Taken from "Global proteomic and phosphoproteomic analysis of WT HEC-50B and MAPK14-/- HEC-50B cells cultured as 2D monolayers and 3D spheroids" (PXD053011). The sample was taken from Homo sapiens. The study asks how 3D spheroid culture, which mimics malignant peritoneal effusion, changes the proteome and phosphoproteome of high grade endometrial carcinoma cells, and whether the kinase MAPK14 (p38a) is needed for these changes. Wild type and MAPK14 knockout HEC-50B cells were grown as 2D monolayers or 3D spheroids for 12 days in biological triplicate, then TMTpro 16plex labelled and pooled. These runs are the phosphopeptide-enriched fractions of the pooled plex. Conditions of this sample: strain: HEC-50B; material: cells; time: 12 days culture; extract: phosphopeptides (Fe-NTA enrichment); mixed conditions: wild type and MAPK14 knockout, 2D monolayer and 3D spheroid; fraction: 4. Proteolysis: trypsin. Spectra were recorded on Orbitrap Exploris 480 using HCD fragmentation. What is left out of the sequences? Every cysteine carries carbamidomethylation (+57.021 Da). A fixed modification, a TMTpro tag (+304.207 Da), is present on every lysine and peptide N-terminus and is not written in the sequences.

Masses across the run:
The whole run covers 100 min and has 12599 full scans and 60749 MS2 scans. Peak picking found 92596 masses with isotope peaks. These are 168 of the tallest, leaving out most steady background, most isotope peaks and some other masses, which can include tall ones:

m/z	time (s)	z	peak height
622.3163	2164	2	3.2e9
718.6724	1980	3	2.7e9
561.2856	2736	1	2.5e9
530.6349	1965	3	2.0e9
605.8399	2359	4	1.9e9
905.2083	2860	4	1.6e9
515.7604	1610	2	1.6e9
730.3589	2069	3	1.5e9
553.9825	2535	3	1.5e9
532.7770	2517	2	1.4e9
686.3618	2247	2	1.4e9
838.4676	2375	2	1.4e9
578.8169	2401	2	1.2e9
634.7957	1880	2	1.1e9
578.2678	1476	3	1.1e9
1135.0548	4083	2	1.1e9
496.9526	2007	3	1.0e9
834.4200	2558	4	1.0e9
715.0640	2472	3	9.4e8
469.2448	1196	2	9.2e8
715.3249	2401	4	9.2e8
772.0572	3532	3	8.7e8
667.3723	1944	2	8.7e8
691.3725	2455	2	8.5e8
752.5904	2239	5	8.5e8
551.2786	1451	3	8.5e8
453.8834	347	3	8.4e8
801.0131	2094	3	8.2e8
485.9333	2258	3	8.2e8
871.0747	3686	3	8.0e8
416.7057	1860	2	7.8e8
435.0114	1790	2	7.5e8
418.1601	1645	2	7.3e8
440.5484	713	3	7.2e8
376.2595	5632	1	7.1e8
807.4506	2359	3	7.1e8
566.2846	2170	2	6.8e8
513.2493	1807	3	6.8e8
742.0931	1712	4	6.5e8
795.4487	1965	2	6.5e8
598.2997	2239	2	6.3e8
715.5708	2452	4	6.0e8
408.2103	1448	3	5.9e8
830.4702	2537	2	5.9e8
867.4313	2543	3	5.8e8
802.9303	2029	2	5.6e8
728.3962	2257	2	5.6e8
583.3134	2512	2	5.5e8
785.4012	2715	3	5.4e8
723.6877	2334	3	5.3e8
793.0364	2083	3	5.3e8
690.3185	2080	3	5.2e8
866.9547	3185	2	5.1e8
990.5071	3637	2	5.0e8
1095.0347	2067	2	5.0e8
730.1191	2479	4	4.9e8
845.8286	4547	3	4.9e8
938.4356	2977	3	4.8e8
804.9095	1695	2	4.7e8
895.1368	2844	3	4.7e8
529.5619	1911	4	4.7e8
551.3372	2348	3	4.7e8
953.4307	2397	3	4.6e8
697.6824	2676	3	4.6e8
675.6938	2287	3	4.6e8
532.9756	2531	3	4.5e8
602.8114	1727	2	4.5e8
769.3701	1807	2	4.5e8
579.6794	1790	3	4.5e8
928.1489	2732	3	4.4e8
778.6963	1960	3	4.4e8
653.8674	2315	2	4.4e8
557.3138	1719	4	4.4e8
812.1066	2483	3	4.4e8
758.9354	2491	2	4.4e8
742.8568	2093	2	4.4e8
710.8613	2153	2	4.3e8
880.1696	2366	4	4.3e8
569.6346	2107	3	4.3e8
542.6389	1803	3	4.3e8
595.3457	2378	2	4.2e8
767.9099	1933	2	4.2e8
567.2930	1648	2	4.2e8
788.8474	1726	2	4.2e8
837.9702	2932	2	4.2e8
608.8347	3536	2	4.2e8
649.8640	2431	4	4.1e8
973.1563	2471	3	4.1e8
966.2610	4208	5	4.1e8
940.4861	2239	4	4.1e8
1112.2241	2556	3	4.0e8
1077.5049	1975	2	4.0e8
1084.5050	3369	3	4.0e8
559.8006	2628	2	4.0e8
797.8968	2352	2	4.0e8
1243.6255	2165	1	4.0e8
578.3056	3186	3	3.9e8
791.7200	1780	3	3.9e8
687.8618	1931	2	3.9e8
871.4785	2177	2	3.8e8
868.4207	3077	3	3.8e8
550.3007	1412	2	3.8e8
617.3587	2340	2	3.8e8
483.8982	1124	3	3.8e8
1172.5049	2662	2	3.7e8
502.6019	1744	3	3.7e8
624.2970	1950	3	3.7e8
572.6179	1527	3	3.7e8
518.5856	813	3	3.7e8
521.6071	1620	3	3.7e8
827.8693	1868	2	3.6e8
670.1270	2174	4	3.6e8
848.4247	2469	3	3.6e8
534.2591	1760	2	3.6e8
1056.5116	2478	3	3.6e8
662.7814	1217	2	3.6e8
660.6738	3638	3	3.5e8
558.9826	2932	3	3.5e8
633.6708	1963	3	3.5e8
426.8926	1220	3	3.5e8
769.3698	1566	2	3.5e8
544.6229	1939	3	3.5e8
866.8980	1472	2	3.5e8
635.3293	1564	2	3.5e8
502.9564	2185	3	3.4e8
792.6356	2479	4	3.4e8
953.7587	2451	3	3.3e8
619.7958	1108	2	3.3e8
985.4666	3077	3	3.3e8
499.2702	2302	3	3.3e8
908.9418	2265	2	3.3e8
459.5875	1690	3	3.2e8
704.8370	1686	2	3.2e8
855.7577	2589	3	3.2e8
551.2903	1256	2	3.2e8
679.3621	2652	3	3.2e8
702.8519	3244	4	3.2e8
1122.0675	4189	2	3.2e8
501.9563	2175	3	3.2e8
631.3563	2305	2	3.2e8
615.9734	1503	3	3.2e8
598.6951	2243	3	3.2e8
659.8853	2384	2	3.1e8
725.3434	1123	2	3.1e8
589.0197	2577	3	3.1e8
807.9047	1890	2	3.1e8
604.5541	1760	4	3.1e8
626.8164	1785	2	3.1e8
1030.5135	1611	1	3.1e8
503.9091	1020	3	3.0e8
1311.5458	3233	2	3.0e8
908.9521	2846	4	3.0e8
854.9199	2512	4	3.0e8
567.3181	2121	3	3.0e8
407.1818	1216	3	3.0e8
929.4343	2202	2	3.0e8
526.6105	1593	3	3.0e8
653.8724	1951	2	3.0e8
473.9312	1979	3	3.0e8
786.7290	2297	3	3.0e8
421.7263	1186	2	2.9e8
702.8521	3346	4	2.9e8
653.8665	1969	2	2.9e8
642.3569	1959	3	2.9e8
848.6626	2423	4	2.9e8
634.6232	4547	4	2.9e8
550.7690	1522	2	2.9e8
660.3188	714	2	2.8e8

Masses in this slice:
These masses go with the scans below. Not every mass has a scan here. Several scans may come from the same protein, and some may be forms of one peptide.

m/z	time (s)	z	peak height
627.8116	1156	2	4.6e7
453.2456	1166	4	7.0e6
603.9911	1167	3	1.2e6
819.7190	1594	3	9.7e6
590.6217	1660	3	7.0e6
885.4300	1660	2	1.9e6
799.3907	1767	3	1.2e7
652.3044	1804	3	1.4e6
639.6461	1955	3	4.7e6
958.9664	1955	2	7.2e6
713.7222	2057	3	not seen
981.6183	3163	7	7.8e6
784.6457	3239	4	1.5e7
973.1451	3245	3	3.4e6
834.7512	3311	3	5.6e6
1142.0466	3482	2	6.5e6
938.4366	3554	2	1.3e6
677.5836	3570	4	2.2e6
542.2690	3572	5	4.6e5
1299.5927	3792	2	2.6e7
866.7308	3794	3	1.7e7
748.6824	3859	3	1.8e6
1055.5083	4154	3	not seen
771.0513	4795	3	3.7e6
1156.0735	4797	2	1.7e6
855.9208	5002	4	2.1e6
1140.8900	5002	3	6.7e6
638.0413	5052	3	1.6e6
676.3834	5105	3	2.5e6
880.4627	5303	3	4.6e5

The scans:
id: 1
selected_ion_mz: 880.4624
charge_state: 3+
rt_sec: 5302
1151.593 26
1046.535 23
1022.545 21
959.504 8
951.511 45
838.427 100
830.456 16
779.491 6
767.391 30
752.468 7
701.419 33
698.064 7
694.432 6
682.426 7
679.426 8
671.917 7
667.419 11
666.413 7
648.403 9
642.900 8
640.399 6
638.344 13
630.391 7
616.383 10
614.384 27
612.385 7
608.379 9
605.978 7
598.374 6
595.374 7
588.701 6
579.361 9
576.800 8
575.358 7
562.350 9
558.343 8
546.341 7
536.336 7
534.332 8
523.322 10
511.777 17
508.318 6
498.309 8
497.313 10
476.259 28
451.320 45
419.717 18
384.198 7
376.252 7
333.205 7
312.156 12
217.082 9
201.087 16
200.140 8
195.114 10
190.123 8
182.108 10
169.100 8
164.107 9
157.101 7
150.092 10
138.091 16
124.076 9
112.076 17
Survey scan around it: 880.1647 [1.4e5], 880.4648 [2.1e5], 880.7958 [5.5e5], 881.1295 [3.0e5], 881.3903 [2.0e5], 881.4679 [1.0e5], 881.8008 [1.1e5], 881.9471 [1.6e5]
Explained peaks: 201.087 int(EA); 217.082 int(DT); 376.252 b1; 451.320 y1; 523.322 b2; 614.384 y2; 638.344 b3; 701.419 y3; 767.391 b4; 830.456 y4; 838.427 b5; 951.511 b6; 959.504 y5; 1022.545 b7; 1046.535 y6; 1151.593 b8
Candidate: AFDEAIAELDTLSEESYK 99%

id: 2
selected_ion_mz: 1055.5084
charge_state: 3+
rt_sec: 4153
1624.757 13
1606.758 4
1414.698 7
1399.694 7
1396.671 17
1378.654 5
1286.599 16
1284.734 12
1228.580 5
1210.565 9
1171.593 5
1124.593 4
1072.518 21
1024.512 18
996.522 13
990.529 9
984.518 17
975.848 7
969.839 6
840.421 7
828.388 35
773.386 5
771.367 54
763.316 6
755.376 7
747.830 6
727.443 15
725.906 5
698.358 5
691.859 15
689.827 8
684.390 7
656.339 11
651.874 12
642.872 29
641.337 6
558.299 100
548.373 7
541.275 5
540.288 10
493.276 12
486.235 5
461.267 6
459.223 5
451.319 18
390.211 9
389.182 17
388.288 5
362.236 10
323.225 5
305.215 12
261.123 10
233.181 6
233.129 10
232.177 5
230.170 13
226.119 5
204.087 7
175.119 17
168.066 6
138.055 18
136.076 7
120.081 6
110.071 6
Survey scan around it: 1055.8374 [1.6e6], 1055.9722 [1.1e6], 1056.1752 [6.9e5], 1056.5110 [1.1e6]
Explained peaks: 120.081 imm F; 136.076 imm Y; 175.119 y1; 226.119 int(PAG); 305.215 tag ion; 362.236 b1; 390.211 y4; 459.223 int(PVFD); 493.276 b2; 540.288 y6-H2O; 541.275 y6-NH3; 558.299 y6; 641.337 y7-H3PO4; 642.872 y11-H3PO4^2; 656.339 b3; 691.859 y11^2; 698.358 y8-H3PO4; 755.376 y9-H3PO4; 771.367 b4; 828.388 b5; 996.522 a7; 1024.512 b7; 1284.734 y11-H3PO4; 1286.599 b9; 1399.694 b10
Candidate: GMYDGPVFDLTTT(ph)PKGGT(ph)PAGSAR 85%; else GMYDGPVFDLT(ph)TTPKGGT(ph)PAGSAR 5%; else GMYDGPVFDLTT(ph)TPKGGT(ph)PAGSAR 5%

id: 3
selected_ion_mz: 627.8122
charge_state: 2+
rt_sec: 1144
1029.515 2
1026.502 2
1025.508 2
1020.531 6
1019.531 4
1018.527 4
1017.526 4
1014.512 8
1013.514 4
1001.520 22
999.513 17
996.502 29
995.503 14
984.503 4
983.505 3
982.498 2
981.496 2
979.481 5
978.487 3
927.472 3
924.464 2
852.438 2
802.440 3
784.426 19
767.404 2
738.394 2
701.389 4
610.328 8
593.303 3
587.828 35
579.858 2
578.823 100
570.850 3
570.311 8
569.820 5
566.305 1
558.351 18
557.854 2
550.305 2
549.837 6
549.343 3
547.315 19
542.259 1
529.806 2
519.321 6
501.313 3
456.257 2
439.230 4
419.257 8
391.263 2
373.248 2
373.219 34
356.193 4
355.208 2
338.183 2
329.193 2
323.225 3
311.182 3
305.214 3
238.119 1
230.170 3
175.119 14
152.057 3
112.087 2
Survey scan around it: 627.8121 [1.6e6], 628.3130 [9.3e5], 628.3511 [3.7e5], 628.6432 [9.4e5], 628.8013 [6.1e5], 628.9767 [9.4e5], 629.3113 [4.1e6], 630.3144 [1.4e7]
Explained peaks: 112.087 imm R-NH3; 175.119 y1; 305.214 tag ion; 355.208 y3-H2O; 356.193 y3-NH3; 373.219 y3; 391.263 a1; 419.257 b1; 456.257 y4-H3PO4; 519.321 a2; 547.315 b2; 578.823 prec-H3PO4^2; 610.328 y6-H3PO4; 701.389 b4; 738.394 y7-H3PO4; 784.426 b5-H3PO4
Candidate: NQPGT(ph)PTR 99%

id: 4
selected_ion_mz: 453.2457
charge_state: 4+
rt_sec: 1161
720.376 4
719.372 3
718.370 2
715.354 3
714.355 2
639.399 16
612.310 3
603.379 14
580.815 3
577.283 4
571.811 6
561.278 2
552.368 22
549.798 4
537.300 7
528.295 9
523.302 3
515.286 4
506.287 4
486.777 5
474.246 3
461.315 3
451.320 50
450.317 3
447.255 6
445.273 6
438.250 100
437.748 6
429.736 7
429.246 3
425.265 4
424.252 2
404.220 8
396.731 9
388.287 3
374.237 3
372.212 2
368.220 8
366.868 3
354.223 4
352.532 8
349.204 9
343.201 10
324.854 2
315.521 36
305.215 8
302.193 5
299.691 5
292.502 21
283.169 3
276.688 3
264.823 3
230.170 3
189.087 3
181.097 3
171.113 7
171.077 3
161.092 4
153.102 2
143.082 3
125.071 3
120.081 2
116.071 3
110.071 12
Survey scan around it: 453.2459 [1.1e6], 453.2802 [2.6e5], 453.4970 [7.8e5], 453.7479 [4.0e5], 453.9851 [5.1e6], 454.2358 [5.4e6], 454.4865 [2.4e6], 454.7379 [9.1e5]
Explained peaks: 110.071 imm H; 161.092 int(TS-CO); 171.077 int(TS-H2O); 189.087 int(TS); 264.823 b4^3; 276.688 y2^2; 299.691 b2^2; 305.215 tag ion; 368.220 b3^2; 396.731 b4^2; 438.250 b5-H3PO4^2; 451.320 y1; 461.315 b1; 486.777 b6-H3PO4^2; 537.300 b7-H3PO4^2; 552.368 y2; 577.283 b7-H2O^2; 580.815 b8-H3PO4^2; 639.399 y3
Candidate: RHHGT(ph)PTSTK 98%

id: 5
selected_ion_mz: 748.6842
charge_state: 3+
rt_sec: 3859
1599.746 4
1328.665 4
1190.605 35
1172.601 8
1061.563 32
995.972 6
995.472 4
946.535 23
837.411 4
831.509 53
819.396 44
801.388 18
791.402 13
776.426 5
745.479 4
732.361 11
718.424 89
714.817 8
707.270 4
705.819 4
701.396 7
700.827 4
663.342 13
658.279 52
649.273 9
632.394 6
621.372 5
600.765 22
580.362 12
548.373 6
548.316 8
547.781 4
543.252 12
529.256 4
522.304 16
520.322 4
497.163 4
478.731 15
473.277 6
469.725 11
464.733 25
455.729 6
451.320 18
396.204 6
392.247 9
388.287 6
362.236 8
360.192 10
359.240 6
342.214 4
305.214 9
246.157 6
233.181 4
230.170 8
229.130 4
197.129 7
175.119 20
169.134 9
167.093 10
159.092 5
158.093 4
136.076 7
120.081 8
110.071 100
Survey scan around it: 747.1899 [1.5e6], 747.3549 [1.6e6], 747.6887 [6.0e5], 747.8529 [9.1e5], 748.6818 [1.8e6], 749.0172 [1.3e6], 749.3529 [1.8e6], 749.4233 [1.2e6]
Explained peaks: 110.071 imm H; 136.076 imm Y; 158.093 y1-NH3; 159.092 imm W; 169.134 int(PV-CO); 175.119 y1; 197.129 int(PV); 229.130 y2-NH3; 246.157 y2; 305.214 tag ion; 342.214 y3-NH3; 359.240 y3; 360.192 int(PVY); 362.236 b1; 473.277 int(LPVY); 478.731 b6-H3PO4^2; 497.163 int(HEDD); 520.322 a2; 522.304 y4; 543.252 b7-H3PO4^2; 548.316 b2; 600.765 b8-H3PO4^2; 621.372 y5; 658.279 b9-H3PO4^2; 663.342 b3; 701.396 y6-NH3; 707.270 b9^2; 714.817 b10-H3PO4^2; 718.424 y6; 732.361 b4-H3PO4; 819.396 b5-H3PO4; 831.509 y7; 946.535 y8; 1061.563 y9; 1172.601 y10-H2O; 1190.605 y10
Candidate: GWDS(ph)SHEDDLPVYLAR 80%; else GWDSS(ph)HEDDLPVYLAR 20%

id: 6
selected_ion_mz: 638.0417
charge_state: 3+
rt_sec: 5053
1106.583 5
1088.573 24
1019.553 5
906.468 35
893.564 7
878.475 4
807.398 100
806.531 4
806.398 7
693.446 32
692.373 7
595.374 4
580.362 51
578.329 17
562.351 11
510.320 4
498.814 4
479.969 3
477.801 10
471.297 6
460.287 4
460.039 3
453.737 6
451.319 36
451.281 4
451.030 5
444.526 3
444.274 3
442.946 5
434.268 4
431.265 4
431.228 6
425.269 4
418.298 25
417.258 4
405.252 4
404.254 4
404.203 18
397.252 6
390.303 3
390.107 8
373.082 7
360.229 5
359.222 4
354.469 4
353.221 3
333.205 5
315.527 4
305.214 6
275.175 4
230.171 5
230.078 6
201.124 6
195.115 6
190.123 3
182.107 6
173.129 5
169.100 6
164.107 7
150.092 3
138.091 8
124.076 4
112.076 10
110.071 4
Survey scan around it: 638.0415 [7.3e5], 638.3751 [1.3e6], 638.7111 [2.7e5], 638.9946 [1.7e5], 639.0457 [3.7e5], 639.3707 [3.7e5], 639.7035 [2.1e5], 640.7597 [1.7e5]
Explained peaks: 173.129 int(LS-CO); 201.124 int(LS); 230.078 int(ND); 305.214 tag ion; 390.107 int(CND); 390.303 a1; 418.298 b1; 451.319 y1; 562.351 y2-H2O; 578.329 b2; 580.362 y2; 692.373 b3; 693.446 y3; 806.531 y4; 807.398 b4; 878.475 a5; 893.564 y5; 906.468 b5; 1019.553 b6; 1088.573 b7-H2O; 1106.583 b7
Candidate: ICNDVLSLLEK 99%

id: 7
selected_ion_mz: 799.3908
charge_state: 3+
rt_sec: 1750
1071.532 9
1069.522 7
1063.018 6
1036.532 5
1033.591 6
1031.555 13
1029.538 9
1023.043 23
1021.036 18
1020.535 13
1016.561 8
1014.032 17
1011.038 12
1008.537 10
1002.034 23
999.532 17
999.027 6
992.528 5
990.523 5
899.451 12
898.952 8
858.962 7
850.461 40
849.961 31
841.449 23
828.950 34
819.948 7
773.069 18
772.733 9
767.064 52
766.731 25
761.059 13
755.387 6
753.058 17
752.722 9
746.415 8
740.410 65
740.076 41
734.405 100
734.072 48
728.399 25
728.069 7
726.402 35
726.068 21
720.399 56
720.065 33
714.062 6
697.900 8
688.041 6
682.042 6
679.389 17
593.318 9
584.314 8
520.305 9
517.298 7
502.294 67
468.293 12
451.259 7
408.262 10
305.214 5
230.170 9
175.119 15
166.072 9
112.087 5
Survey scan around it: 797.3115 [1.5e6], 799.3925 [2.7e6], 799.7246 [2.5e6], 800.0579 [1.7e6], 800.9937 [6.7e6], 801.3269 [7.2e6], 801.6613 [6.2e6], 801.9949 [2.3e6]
Explained peaks: 112.087 imm R-NH3; 175.119 y1; 305.214 tag ion; 468.293 y4; 502.294 b3-H3PO4; 517.298 y9^2; 679.389 y6; 766.731 prec-H3PO4^3; 767.064 prec-H3PO4^3+i; 849.961 y17-H3PO4^2; 850.461 y17-H3PO4^2+i; 898.952 y17^2; 899.451 y17^2+i; 1016.561 y9-NH3; 1033.591 y9
Candidate: GGT(ph)PAGSARGS(ph)PTRPNPPVR 80%; else GGT(ph)PAGS(ph)ARGSPTRPNPPVR 10%

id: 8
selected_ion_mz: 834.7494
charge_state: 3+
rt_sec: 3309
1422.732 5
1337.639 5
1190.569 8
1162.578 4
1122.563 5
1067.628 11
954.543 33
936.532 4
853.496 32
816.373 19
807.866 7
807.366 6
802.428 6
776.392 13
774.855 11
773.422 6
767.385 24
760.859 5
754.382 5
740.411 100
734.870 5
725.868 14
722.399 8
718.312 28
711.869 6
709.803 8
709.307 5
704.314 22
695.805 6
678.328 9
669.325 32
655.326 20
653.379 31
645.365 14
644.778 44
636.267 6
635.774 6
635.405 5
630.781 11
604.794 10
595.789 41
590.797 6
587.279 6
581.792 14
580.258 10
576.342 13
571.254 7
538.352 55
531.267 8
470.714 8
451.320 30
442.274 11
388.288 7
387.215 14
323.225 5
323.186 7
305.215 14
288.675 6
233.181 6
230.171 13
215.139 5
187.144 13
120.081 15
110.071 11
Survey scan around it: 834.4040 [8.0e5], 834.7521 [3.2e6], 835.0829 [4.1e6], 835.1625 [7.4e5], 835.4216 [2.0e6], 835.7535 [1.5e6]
Explained peaks: 120.081 imm F; 187.144 int(LT-CO); 215.139 int(LT); 288.675 b2^2; 305.215 tag ion; 323.186 b3-H3PO4^2; 387.215 b4-H3PO4^2; 451.320 y1; 470.714 b5-H2O^2; 531.267 b7-H3PO4^2; 538.352 y2; 571.254 b7-H2O^2; 576.342 b2; 580.258 b7^2; 595.789 b8-H3PO4^2; 635.774 b8-H2O^2; 636.267 b8-NH3^2; 644.778 b8^2; 645.365 b3-H3PO4; 653.379 y3; 669.325 b9-H3PO4^2; 709.307 b9-H2O^2; 709.803 b9-NH3^2; 718.312 b9^2; 722.399 y4-H2O; 725.868 b10-H3PO4^2; 740.411 y4; 773.422 b4-H3PO4; 774.855 b10^2; 776.392 b11-H3PO4^2; 816.373 b11-H2O^2; 853.496 y5; 936.532 y6-H2O; 954.543 y6; 1067.628 y7; 1190.569 b8-H3PO4; 1337.639 b9-H3PO4
Candidate: RDS(ph)QSSNEFLTISDSK 99%

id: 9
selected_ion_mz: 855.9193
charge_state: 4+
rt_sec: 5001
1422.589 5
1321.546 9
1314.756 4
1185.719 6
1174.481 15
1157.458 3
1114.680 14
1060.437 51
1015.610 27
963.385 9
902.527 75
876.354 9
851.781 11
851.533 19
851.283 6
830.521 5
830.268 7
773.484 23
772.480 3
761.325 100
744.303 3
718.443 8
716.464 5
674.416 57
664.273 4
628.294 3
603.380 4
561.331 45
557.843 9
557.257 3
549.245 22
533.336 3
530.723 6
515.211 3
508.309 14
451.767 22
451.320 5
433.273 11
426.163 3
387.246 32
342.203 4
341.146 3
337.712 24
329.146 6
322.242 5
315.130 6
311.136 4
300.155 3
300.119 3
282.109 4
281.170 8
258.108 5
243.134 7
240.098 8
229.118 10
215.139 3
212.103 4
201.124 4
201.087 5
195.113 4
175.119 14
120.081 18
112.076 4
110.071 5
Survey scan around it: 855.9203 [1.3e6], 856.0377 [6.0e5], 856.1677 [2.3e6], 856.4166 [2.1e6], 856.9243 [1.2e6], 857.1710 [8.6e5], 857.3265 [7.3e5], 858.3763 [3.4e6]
Explained peaks: 120.081 imm F; 175.119 y1; 195.113 y3^2; 201.087 int(AE); 201.124 int(VE-CO); 212.103 int(NP); 215.139 int(EL-CO); 229.118 int(VE); 240.098 int(EQ-H2O); 243.134 int(EL); 258.108 int(EQ); 282.109 int(PSD-H2O); 300.119 int(PSD); 300.155 int(VAE); 311.136 int(AEQ-H2O); 315.130 int(QAD); 329.146 int(AEQ); 342.203 int(LVE); 433.273 b1; 530.723 y9^2; 533.336 a2; 549.245 y4; 561.331 b2; 664.273 y5; 674.416 b3; 744.303 y6-NH3; 761.325 y6; 773.484 b4; 876.354 y7; 902.527 b5; 963.385 y8; 1015.610 b6; 1060.437 y9; 1114.680 b7; 1157.458 y10-NH3; 1174.481 y10; 1185.719 b8; 1314.756 b9; 1321.546 y11; 1422.589 y12
Candidate: QQLVELVAEQADLEQTFNPSDPDCVDR 99%

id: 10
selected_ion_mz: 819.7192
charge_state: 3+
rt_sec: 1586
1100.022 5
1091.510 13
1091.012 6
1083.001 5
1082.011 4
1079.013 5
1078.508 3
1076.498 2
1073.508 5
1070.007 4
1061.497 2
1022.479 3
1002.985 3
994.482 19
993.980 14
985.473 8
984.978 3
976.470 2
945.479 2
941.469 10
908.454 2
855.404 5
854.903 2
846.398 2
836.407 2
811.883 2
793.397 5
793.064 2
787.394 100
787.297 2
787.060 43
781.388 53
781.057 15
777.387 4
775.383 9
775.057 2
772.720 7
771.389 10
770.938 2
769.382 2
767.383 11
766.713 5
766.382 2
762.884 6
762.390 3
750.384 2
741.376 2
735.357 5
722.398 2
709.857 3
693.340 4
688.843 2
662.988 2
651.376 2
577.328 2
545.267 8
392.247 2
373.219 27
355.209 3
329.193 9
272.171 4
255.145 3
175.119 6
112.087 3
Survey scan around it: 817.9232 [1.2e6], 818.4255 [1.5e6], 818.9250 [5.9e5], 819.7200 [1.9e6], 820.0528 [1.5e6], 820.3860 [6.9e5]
Explained peaks: 112.087 imm R-NH3; 175.119 y1; 255.145 y2-NH3; 272.171 y2; 355.209 y3-H2O; 373.219 y3; 392.247 b1; 545.267 y5; 577.328 b3; 693.340 y14^2; 709.857 b12-H3PO4^2; 762.390 y15-H2O^2; 762.884 y15-NH3^2; 769.382 y7-H2O; 771.389 y15^2; 787.060 prec-H3PO4^3; 787.394 y7; 941.469 y9; 993.980 b18-H3PO4^2; 994.482 b18-H3PO4^2+i
Candidate: SGQGS(ph)DRGSGSRPGIEGDTPR 50%; else SGQGSDRGS(ph)GSRPGIEGDTPR 25%; else SGQGSDRGSGS(ph)RPGIEGDTPR 25%

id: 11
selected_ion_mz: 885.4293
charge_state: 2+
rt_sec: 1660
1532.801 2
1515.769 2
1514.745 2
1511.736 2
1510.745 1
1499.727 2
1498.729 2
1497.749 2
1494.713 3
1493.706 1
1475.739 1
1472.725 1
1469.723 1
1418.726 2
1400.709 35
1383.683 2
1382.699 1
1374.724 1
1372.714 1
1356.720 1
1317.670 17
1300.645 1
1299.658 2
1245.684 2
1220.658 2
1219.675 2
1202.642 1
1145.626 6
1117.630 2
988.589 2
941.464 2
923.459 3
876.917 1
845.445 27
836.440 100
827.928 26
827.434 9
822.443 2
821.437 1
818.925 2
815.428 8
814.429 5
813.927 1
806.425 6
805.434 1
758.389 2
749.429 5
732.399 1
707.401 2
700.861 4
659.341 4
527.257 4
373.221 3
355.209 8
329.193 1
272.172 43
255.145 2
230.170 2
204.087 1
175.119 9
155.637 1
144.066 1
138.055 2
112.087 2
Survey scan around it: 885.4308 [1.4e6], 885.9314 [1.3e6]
Explained peaks: 112.087 imm R-NH3; 175.119 y1; 255.145 y2-NH3; 272.172 y2; 355.209 y3-H3PO4; 527.257 y5-H3PO4; 659.341 b11^2; 700.861 b12-H3PO4^2; 732.399 b5-NH3; 749.429 b5; 836.440 prec-H3PO4^2; 876.917 prec-NH3^2; 923.459 y9-H3PO4; 1117.630 a9; 1145.626 b9; 1202.642 b10; 1299.658 b11-H2O; 1300.645 b11-NH3; 1317.670 b11; 1400.709 b12-H3PO4; 1497.749 b13-H3PO4
Candidate: GSGSRPGIEGDT(ph)PR 90%

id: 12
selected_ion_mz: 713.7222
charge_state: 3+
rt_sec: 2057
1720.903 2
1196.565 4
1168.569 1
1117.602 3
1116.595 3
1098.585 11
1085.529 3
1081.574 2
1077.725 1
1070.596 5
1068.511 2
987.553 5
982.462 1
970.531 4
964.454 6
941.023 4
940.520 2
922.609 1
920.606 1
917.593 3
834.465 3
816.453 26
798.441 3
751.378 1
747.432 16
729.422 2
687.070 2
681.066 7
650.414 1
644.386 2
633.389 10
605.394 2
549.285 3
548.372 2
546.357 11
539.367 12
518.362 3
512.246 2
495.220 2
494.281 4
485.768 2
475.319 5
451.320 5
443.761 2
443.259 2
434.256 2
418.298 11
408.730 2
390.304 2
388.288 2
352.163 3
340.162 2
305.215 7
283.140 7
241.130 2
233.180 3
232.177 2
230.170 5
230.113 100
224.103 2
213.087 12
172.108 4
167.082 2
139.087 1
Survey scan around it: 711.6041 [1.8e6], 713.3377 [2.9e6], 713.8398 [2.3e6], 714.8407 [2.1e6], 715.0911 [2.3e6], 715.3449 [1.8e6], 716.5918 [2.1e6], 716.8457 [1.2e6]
Explained peaks: 305.215 tag ion; 434.256 b1; 451.320 y1; 539.367 y4^2; 549.285 b2; 681.066 prec-H3PO4^3; 751.378 b4; 964.454 b7-H3PO4; 1077.725 y4
Candidate: EDTTSGS(ph)PPKK 55%; else EDTTS(ph)GSPPKK 10%

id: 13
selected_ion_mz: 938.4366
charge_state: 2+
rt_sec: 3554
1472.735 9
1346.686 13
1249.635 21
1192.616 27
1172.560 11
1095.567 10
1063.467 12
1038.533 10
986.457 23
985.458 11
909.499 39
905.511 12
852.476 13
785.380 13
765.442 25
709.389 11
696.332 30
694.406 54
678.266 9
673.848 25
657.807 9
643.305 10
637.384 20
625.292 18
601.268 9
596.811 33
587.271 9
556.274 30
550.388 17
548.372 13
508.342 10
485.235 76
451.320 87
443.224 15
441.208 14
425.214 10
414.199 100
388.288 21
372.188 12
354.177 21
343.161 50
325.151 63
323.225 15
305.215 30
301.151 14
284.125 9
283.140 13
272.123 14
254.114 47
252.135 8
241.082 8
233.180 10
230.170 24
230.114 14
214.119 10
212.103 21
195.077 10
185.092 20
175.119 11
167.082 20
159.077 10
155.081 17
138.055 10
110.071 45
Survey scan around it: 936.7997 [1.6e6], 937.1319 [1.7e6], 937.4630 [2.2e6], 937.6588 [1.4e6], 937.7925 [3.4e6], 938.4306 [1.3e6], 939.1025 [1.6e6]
Explained peaks: none made
Candidate: no reliable match

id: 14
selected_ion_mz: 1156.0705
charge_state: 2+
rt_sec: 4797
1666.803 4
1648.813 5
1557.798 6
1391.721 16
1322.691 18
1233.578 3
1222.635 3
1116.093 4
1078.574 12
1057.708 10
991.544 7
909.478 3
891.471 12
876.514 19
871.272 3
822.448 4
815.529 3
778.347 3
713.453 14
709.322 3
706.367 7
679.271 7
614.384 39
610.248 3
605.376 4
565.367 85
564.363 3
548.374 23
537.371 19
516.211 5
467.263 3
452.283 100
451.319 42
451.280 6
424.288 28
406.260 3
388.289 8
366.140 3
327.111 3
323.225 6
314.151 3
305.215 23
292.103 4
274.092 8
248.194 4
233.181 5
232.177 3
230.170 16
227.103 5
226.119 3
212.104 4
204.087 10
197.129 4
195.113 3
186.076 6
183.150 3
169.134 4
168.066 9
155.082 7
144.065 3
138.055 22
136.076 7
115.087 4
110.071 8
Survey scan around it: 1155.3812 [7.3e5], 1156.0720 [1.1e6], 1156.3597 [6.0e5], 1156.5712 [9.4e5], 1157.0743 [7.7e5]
Explained peaks: 136.076 imm Y; 305.215 tag ion; 424.288 a1; 451.319 y1; 452.283 b1; 537.371 a2; 565.367 b2; 610.248 int(PFSDY); 614.384 y2; 709.322 int(PFSDYV); 713.453 y3; 822.448 b4; 876.514 y4; 891.471 b5-H3PO4; 991.544 y5; 1078.574 y6; 1222.635 b8-H3PO4; 1233.578 b7; 1322.691 y8; 1391.721 y9-H3PO4; 1648.813 y11-H3PO4
Candidate: FIPCS(ph)PFSDYVYK 99%

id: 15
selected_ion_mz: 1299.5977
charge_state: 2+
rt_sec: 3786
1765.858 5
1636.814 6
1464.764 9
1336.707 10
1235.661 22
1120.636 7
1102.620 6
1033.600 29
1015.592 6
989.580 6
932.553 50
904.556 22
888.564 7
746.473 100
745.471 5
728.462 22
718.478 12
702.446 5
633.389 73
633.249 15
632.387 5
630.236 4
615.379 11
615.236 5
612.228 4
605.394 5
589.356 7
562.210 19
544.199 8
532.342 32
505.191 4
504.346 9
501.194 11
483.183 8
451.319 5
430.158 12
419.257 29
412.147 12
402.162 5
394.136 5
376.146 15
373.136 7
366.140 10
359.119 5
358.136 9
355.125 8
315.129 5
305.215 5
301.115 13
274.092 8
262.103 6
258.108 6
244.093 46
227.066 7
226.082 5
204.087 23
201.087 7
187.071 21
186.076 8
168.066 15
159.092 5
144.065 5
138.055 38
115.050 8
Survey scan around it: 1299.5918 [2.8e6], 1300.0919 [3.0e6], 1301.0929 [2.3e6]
Explained peaks: 115.050 y1-H2O; 159.092 imm W; 187.071 int(GE); 201.087 int(EA); 244.093 y2-H2O; 258.108 int(EAG); 262.103 y2; 301.115 y3-H2O; 305.215 tag ion; 315.129 int(AGEG); 358.136 y4-H2O; 359.119 y4-NH3; 373.136 int(GDEA); 376.146 y4; 402.162 int(DTQG); 419.257 b1; 430.158 int(QGDE); 504.346 a2; 505.191 y5; 532.342 b2; 544.199 y6-H2O; 562.210 y6; 605.394 a3; 615.236 y7-H2O; 615.379 b3-H2O; 633.249 y7; 633.389 b3; 718.478 a4; 728.462 b4-H2O; 746.473 b4; 904.556 a5; 932.553 b5; 1015.592 b6-H2O; 1033.600 b6; 1102.620 b7-H2O; 1120.636 b7; 1235.661 b8; 1336.707 b9; 1464.764 b10; 1636.814 b12; 1765.858 b13
Candidate: NLTLWTSDTQGDEAEAGEGGEN 99%

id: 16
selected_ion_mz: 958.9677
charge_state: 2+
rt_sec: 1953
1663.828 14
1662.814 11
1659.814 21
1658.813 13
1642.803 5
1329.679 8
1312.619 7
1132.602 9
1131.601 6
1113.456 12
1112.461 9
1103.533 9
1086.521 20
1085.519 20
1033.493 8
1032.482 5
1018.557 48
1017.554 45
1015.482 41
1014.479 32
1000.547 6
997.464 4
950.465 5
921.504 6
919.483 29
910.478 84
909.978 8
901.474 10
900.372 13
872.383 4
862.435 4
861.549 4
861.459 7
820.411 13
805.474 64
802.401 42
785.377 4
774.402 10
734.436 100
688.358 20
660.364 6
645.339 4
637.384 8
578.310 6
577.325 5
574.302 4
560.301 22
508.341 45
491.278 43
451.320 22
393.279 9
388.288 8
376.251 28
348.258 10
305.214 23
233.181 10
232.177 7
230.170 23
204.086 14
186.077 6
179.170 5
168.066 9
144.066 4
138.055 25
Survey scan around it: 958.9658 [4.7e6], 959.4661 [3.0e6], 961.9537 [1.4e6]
Explained peaks: 305.214 tag ion; 348.258 a1; 376.251 b1; 451.320 y1; 491.278 b2; 508.341 y2; 560.301 b3-H3PO4; 637.384 y3; 688.358 b4-H3PO4; 734.436 y4; 802.401 b5-H3PO4; 805.474 y5; 872.383 a5; 900.372 b5; 909.978 prec-H3PO4^2; 1014.479 b7-H3PO4; 1015.482 b7-H3PO4+i; 1017.554 y7; 1018.557 y7+i; 1085.519 b8-H3PO4; 1086.521 b8-H3PO4+i; 1112.461 b7; 1113.456 b7+i; 1131.601 y8
Candidate: ADS(ph)QNPDAPEGK 99%

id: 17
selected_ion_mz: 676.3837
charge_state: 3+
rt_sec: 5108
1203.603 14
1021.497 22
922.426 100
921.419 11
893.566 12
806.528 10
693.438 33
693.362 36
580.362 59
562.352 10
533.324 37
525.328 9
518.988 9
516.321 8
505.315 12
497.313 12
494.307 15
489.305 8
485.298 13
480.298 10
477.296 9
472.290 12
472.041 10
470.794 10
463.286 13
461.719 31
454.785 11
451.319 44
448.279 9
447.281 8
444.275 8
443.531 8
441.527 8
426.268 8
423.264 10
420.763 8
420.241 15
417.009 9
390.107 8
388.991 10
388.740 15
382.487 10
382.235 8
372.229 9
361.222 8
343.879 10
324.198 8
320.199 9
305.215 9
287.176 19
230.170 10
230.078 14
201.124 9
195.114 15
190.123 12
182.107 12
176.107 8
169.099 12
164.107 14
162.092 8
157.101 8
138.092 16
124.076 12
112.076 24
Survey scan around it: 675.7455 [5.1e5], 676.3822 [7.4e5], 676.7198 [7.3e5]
Relative to scan 6, the neutral mass is about 115.03 Da heavier. Shared peaks include scan 6's y1, y2, y3, y4 and y5. Moved by the same mass: scan 6's b1 to 533.324 (b2 here), b2 to 693.362 (b3 here), b4 to 922.426 (b5 here), b5 to 1021.497 (b6 here).
Explained peaks: 201.124 int(LS); 230.078 int(ND); 305.215 tag ion; 390.107 int(CND); 420.241 b1; 447.281 y5^2; 451.319 y1; 533.324 b2; 562.352 y2-H2O; 580.362 y2; 693.362 b3; 693.438 y3; 806.528 y4; 893.566 y5; 922.426 b5; 1021.497 b6; 1203.603 b8-H2O
Candidate: DICNDVLSLLEK 99%

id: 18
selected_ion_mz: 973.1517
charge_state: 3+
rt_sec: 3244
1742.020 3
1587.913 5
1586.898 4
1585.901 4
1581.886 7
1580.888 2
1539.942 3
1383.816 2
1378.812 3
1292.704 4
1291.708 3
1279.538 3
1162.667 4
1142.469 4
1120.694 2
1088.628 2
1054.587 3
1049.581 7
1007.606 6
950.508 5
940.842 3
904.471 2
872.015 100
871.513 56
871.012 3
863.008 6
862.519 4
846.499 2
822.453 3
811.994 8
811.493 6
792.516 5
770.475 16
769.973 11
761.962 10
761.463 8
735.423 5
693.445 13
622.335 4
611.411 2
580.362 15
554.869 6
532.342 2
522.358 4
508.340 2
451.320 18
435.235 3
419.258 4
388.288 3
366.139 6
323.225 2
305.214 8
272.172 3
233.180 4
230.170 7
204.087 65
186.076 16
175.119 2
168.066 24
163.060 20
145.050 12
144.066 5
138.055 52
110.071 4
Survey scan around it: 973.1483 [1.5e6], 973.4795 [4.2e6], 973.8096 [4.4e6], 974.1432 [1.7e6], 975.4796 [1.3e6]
Explained peaks: 138.055 HexNAc fragment oxonium; 144.066 HexNAc fragment oxonium; 168.066 HexNAc-2H2O oxonium; 186.076 HexNAc-H2O oxonium; 204.087 HexNAc oxonium; 305.214 tag ion; 366.139 HexHexNAc oxonium; 419.258 b1; 451.320 y1; 532.342 b2; 580.362 y2; 693.445 y3; 769.973 Y0^2; 770.475 Y0^2+i; 792.516 y4; 846.499 b5; 871.513 Y1^2; 872.015 Y1^2+i; 1007.606 y6; 1088.628 b7; 1120.694 y7; 1742.020 Y1
Candidate: NISQVLEK, glycosylated (about 1379 Da of glycan, composition uncertain) 90%

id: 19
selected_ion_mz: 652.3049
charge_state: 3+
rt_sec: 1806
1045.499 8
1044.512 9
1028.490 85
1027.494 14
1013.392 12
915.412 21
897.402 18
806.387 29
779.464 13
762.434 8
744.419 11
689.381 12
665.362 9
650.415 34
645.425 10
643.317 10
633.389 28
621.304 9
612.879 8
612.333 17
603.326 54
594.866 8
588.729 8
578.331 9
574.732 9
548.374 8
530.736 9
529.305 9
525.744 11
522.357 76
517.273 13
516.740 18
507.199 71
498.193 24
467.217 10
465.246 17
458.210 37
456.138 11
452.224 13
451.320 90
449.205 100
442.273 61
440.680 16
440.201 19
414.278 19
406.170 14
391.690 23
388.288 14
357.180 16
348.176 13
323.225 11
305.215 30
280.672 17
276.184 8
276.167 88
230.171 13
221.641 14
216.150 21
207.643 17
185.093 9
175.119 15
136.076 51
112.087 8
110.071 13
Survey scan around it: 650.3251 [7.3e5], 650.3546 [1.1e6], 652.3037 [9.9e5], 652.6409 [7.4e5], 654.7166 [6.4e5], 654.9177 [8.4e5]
Explained peaks: 110.071 imm H; 136.076 imm Y; 221.641 b1^2; 305.215 tag ion; 357.180 b4-H3PO4^2; 406.170 b4^2; 414.278 a1; 440.680 b5-H2O^2; 442.273 b1; 451.320 y1; 458.210 b6-H3PO4^2; 498.193 b6-H2O^2; 507.199 b6^2; 522.357 y2; 529.305 b2; 588.729 b7^2; 621.304 y8-H2O^2; 633.389 y3-NH3; 650.415 y3; 762.434 y4-NH3; 779.464 y4; 915.412 b6-H3PO4; 1013.392 b6
Candidate: HSS(ph)DSDYEQAK 98%

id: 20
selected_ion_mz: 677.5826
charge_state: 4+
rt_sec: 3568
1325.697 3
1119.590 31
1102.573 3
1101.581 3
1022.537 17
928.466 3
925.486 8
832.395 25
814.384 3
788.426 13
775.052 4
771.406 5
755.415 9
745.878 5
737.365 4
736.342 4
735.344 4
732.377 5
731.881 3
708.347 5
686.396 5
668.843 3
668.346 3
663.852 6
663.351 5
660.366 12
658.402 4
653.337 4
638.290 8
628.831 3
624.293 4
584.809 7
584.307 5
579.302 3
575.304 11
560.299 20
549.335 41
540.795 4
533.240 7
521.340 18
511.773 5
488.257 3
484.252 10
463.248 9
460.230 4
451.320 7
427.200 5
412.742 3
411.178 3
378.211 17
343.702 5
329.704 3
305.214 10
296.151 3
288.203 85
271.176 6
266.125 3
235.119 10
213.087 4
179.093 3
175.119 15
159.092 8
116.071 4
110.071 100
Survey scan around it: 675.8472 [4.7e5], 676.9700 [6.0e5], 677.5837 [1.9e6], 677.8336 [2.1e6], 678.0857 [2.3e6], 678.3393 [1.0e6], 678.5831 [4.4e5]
Explained peaks: 110.071 imm H; 159.092 imm W; 175.119 y1; 213.087 int(PD); 235.119 int(HP); 266.125 int(HQ); 271.176 y2-NH3; 288.203 y2; 305.214 tag ion; 343.702 b3^2; 378.211 b4-H3PO4^2; 411.178 int(SWH); 427.200 b4^2; 460.230 int(PPHQ); 463.248 y8^2; 484.252 b6-H3PO4^2; 511.773 y9^2; 521.340 a2; 533.240 b6^2; 540.795 b7-H3PO4^2; 549.335 b2; 560.299 y10^2; 584.307 b8-H3PO4^2; 584.809 b8-H3PO4^2+i; 624.293 b8-H2O^2; 628.831 y11^2; 658.402 a3; 660.366 y6; 686.396 b3; 736.342 int(PDLSWH); 745.878 b10-H3PO4^2; 755.415 b4-H3PO4; 771.406 y7-NH3; 788.426 y7; 925.486 y8; 1022.537 y9; 1101.581 y10-H2O; 1102.573 y10-NH3; 1119.590 y10
Candidate: PFHS(ph)PDLSWHPPHQGLSDIR 99%

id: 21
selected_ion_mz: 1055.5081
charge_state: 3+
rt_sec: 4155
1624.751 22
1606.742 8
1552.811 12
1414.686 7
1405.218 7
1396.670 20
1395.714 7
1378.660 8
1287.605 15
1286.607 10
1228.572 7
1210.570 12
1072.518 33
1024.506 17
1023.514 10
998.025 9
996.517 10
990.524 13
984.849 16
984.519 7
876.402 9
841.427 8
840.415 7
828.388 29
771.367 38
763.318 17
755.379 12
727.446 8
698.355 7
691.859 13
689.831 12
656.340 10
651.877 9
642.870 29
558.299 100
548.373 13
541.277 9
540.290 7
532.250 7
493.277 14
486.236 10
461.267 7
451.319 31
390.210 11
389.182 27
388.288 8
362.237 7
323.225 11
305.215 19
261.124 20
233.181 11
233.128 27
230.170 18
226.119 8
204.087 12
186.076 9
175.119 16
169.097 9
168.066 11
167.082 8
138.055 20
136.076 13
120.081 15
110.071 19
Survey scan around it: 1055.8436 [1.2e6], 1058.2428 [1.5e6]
The same precursor as scan 2 and at about the same time. Recurring here: that scan's b4, b5, b7, b9, y1, y4, y6 and y11^2.
Explained peaks: 120.081 imm F; 136.076 imm Y; 175.119 y1; 226.119 int(PAG); 305.215 tag ion; 362.237 b1; 390.210 y4; 493.277 b2; 540.290 y6-H2O; 541.277 y6-NH3; 558.299 y6; 642.870 y11-H3PO4^2; 656.340 b3; 691.859 y11^2; 698.355 y8-H3PO4; 755.379 y9-H3PO4; 771.367 b4; 828.388 b5; 996.517 a7; 1024.506 b7; 1286.607 b9; 1287.605 b9+i
Candidate: GMYDGPVFDLTTT(ph)PKGGT(ph)PAGSAR 75%; else GMYDGPVFDLT(ph)TTPKGGT(ph)PAGSAR 15%; else GMYDGPVFDLTT(ph)TPKGGT(ph)PAGSAR 10%

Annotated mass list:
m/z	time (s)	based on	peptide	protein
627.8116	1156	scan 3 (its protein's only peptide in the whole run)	NQPGT(ph)PTR	MAP2K2 (rests on one peptide)
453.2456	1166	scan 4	RHHGT(ph)PTSTK	BMP2K
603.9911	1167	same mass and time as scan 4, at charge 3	RHHGT(ph)PTSTK	BMP2K
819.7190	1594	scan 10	SGQGS(ph)DRGSGSRPGIEGDTPR (site uncertain)	DPYSL3
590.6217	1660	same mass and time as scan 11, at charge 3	GSGSRPGIEGDT(ph)PR	DPYSL3
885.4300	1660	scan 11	GSGSRPGIEGDT(ph)PR	DPYSL3
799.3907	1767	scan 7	GGT(ph)PAGSARGS(ph)PTRPNPPVR (site uncertain)	DPYSL3 (or a close relative)
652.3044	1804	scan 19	HSS(ph)DSDYEQAK	BMP2K
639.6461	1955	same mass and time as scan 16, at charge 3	ADS(ph)QNPDAPEGK	COPA
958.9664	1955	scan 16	ADS(ph)QNPDAPEGK	COPA
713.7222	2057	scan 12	EDTTSGS(ph)PPKK (uncertain)	API5, if the peptide is right
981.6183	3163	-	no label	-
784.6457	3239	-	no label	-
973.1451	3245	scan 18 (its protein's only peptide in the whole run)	NISQVLEK plus an N-glycan near 1379 Da; its composition is open	ADAM10 (rests on one peptide)
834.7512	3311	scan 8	RDS(ph)QSSNEFLTISDSK	BMP2K
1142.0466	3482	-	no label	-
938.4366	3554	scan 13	no label	-
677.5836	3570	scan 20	PFHS(ph)PDLSWHPPHQGLSDIR	BMP2K
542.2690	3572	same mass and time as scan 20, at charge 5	PFHS(ph)PDLSWHPPHQGLSDIR	BMP2K
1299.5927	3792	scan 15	NLTLWTSDTQGDEAEAGEGGEN	YWHAZ
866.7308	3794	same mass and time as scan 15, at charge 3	NLTLWTSDTQGDEAEAGEGGEN	YWHAZ
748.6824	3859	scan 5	GWDS(ph)SHEDDLPVYLAR (site uncertain)	DPYSL3
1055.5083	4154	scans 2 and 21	GMYDGPVFDLTTT(ph)PKGGT(ph)PAGSAR (site uncertain)	DPYSL3 (or a close relative)
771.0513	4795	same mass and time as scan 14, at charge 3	FIPCS(ph)PFSDYVYK	DPYSL3 (or a close relative)
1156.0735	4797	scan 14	FIPCS(ph)PFSDYVYK	DPYSL3 (or a close relative)
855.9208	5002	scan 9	QQLVELVAEQADLEQTFNPSDPDCVDR	API5
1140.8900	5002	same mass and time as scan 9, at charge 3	QQLVELVAEQADLEQTFNPSDPDCVDR	API5
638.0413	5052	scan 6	ICNDVLSLLEK	YWHAZ
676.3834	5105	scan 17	DICNDVLSLLEK	YWHAZ
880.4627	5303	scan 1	AFDEAIAELDTLSEESYK	YWHAZ

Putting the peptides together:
- Scans 1, 6, 15 and 17: 4 peptides of 14-3-3 protein zeta/delta (YWHAZ, P63104). These scans cover residues 92-103, 195-212 and 224-245 of its 245 residues.
- Scans 2, 5, 7, 10, 11, 14 and 21: 6 peptides of Isoform LCRMP-4 of Dihydropyrimidinase-related protein 3 (DPYSL3, Q14195-2). These scans cover residues 7-22, 67-87, 582-594 and 611-645 of its 684 residues. 3 of the peptides could also come from a close relative.
- Scans 4, 8, 19 and 20: 4 peptides of BMP-2-inducible protein kinase (BMP2K, Q9NSY1). These scans cover residues 800-810, 996-1005, 1027-1042 and 1073-1092 of its 1161 residues.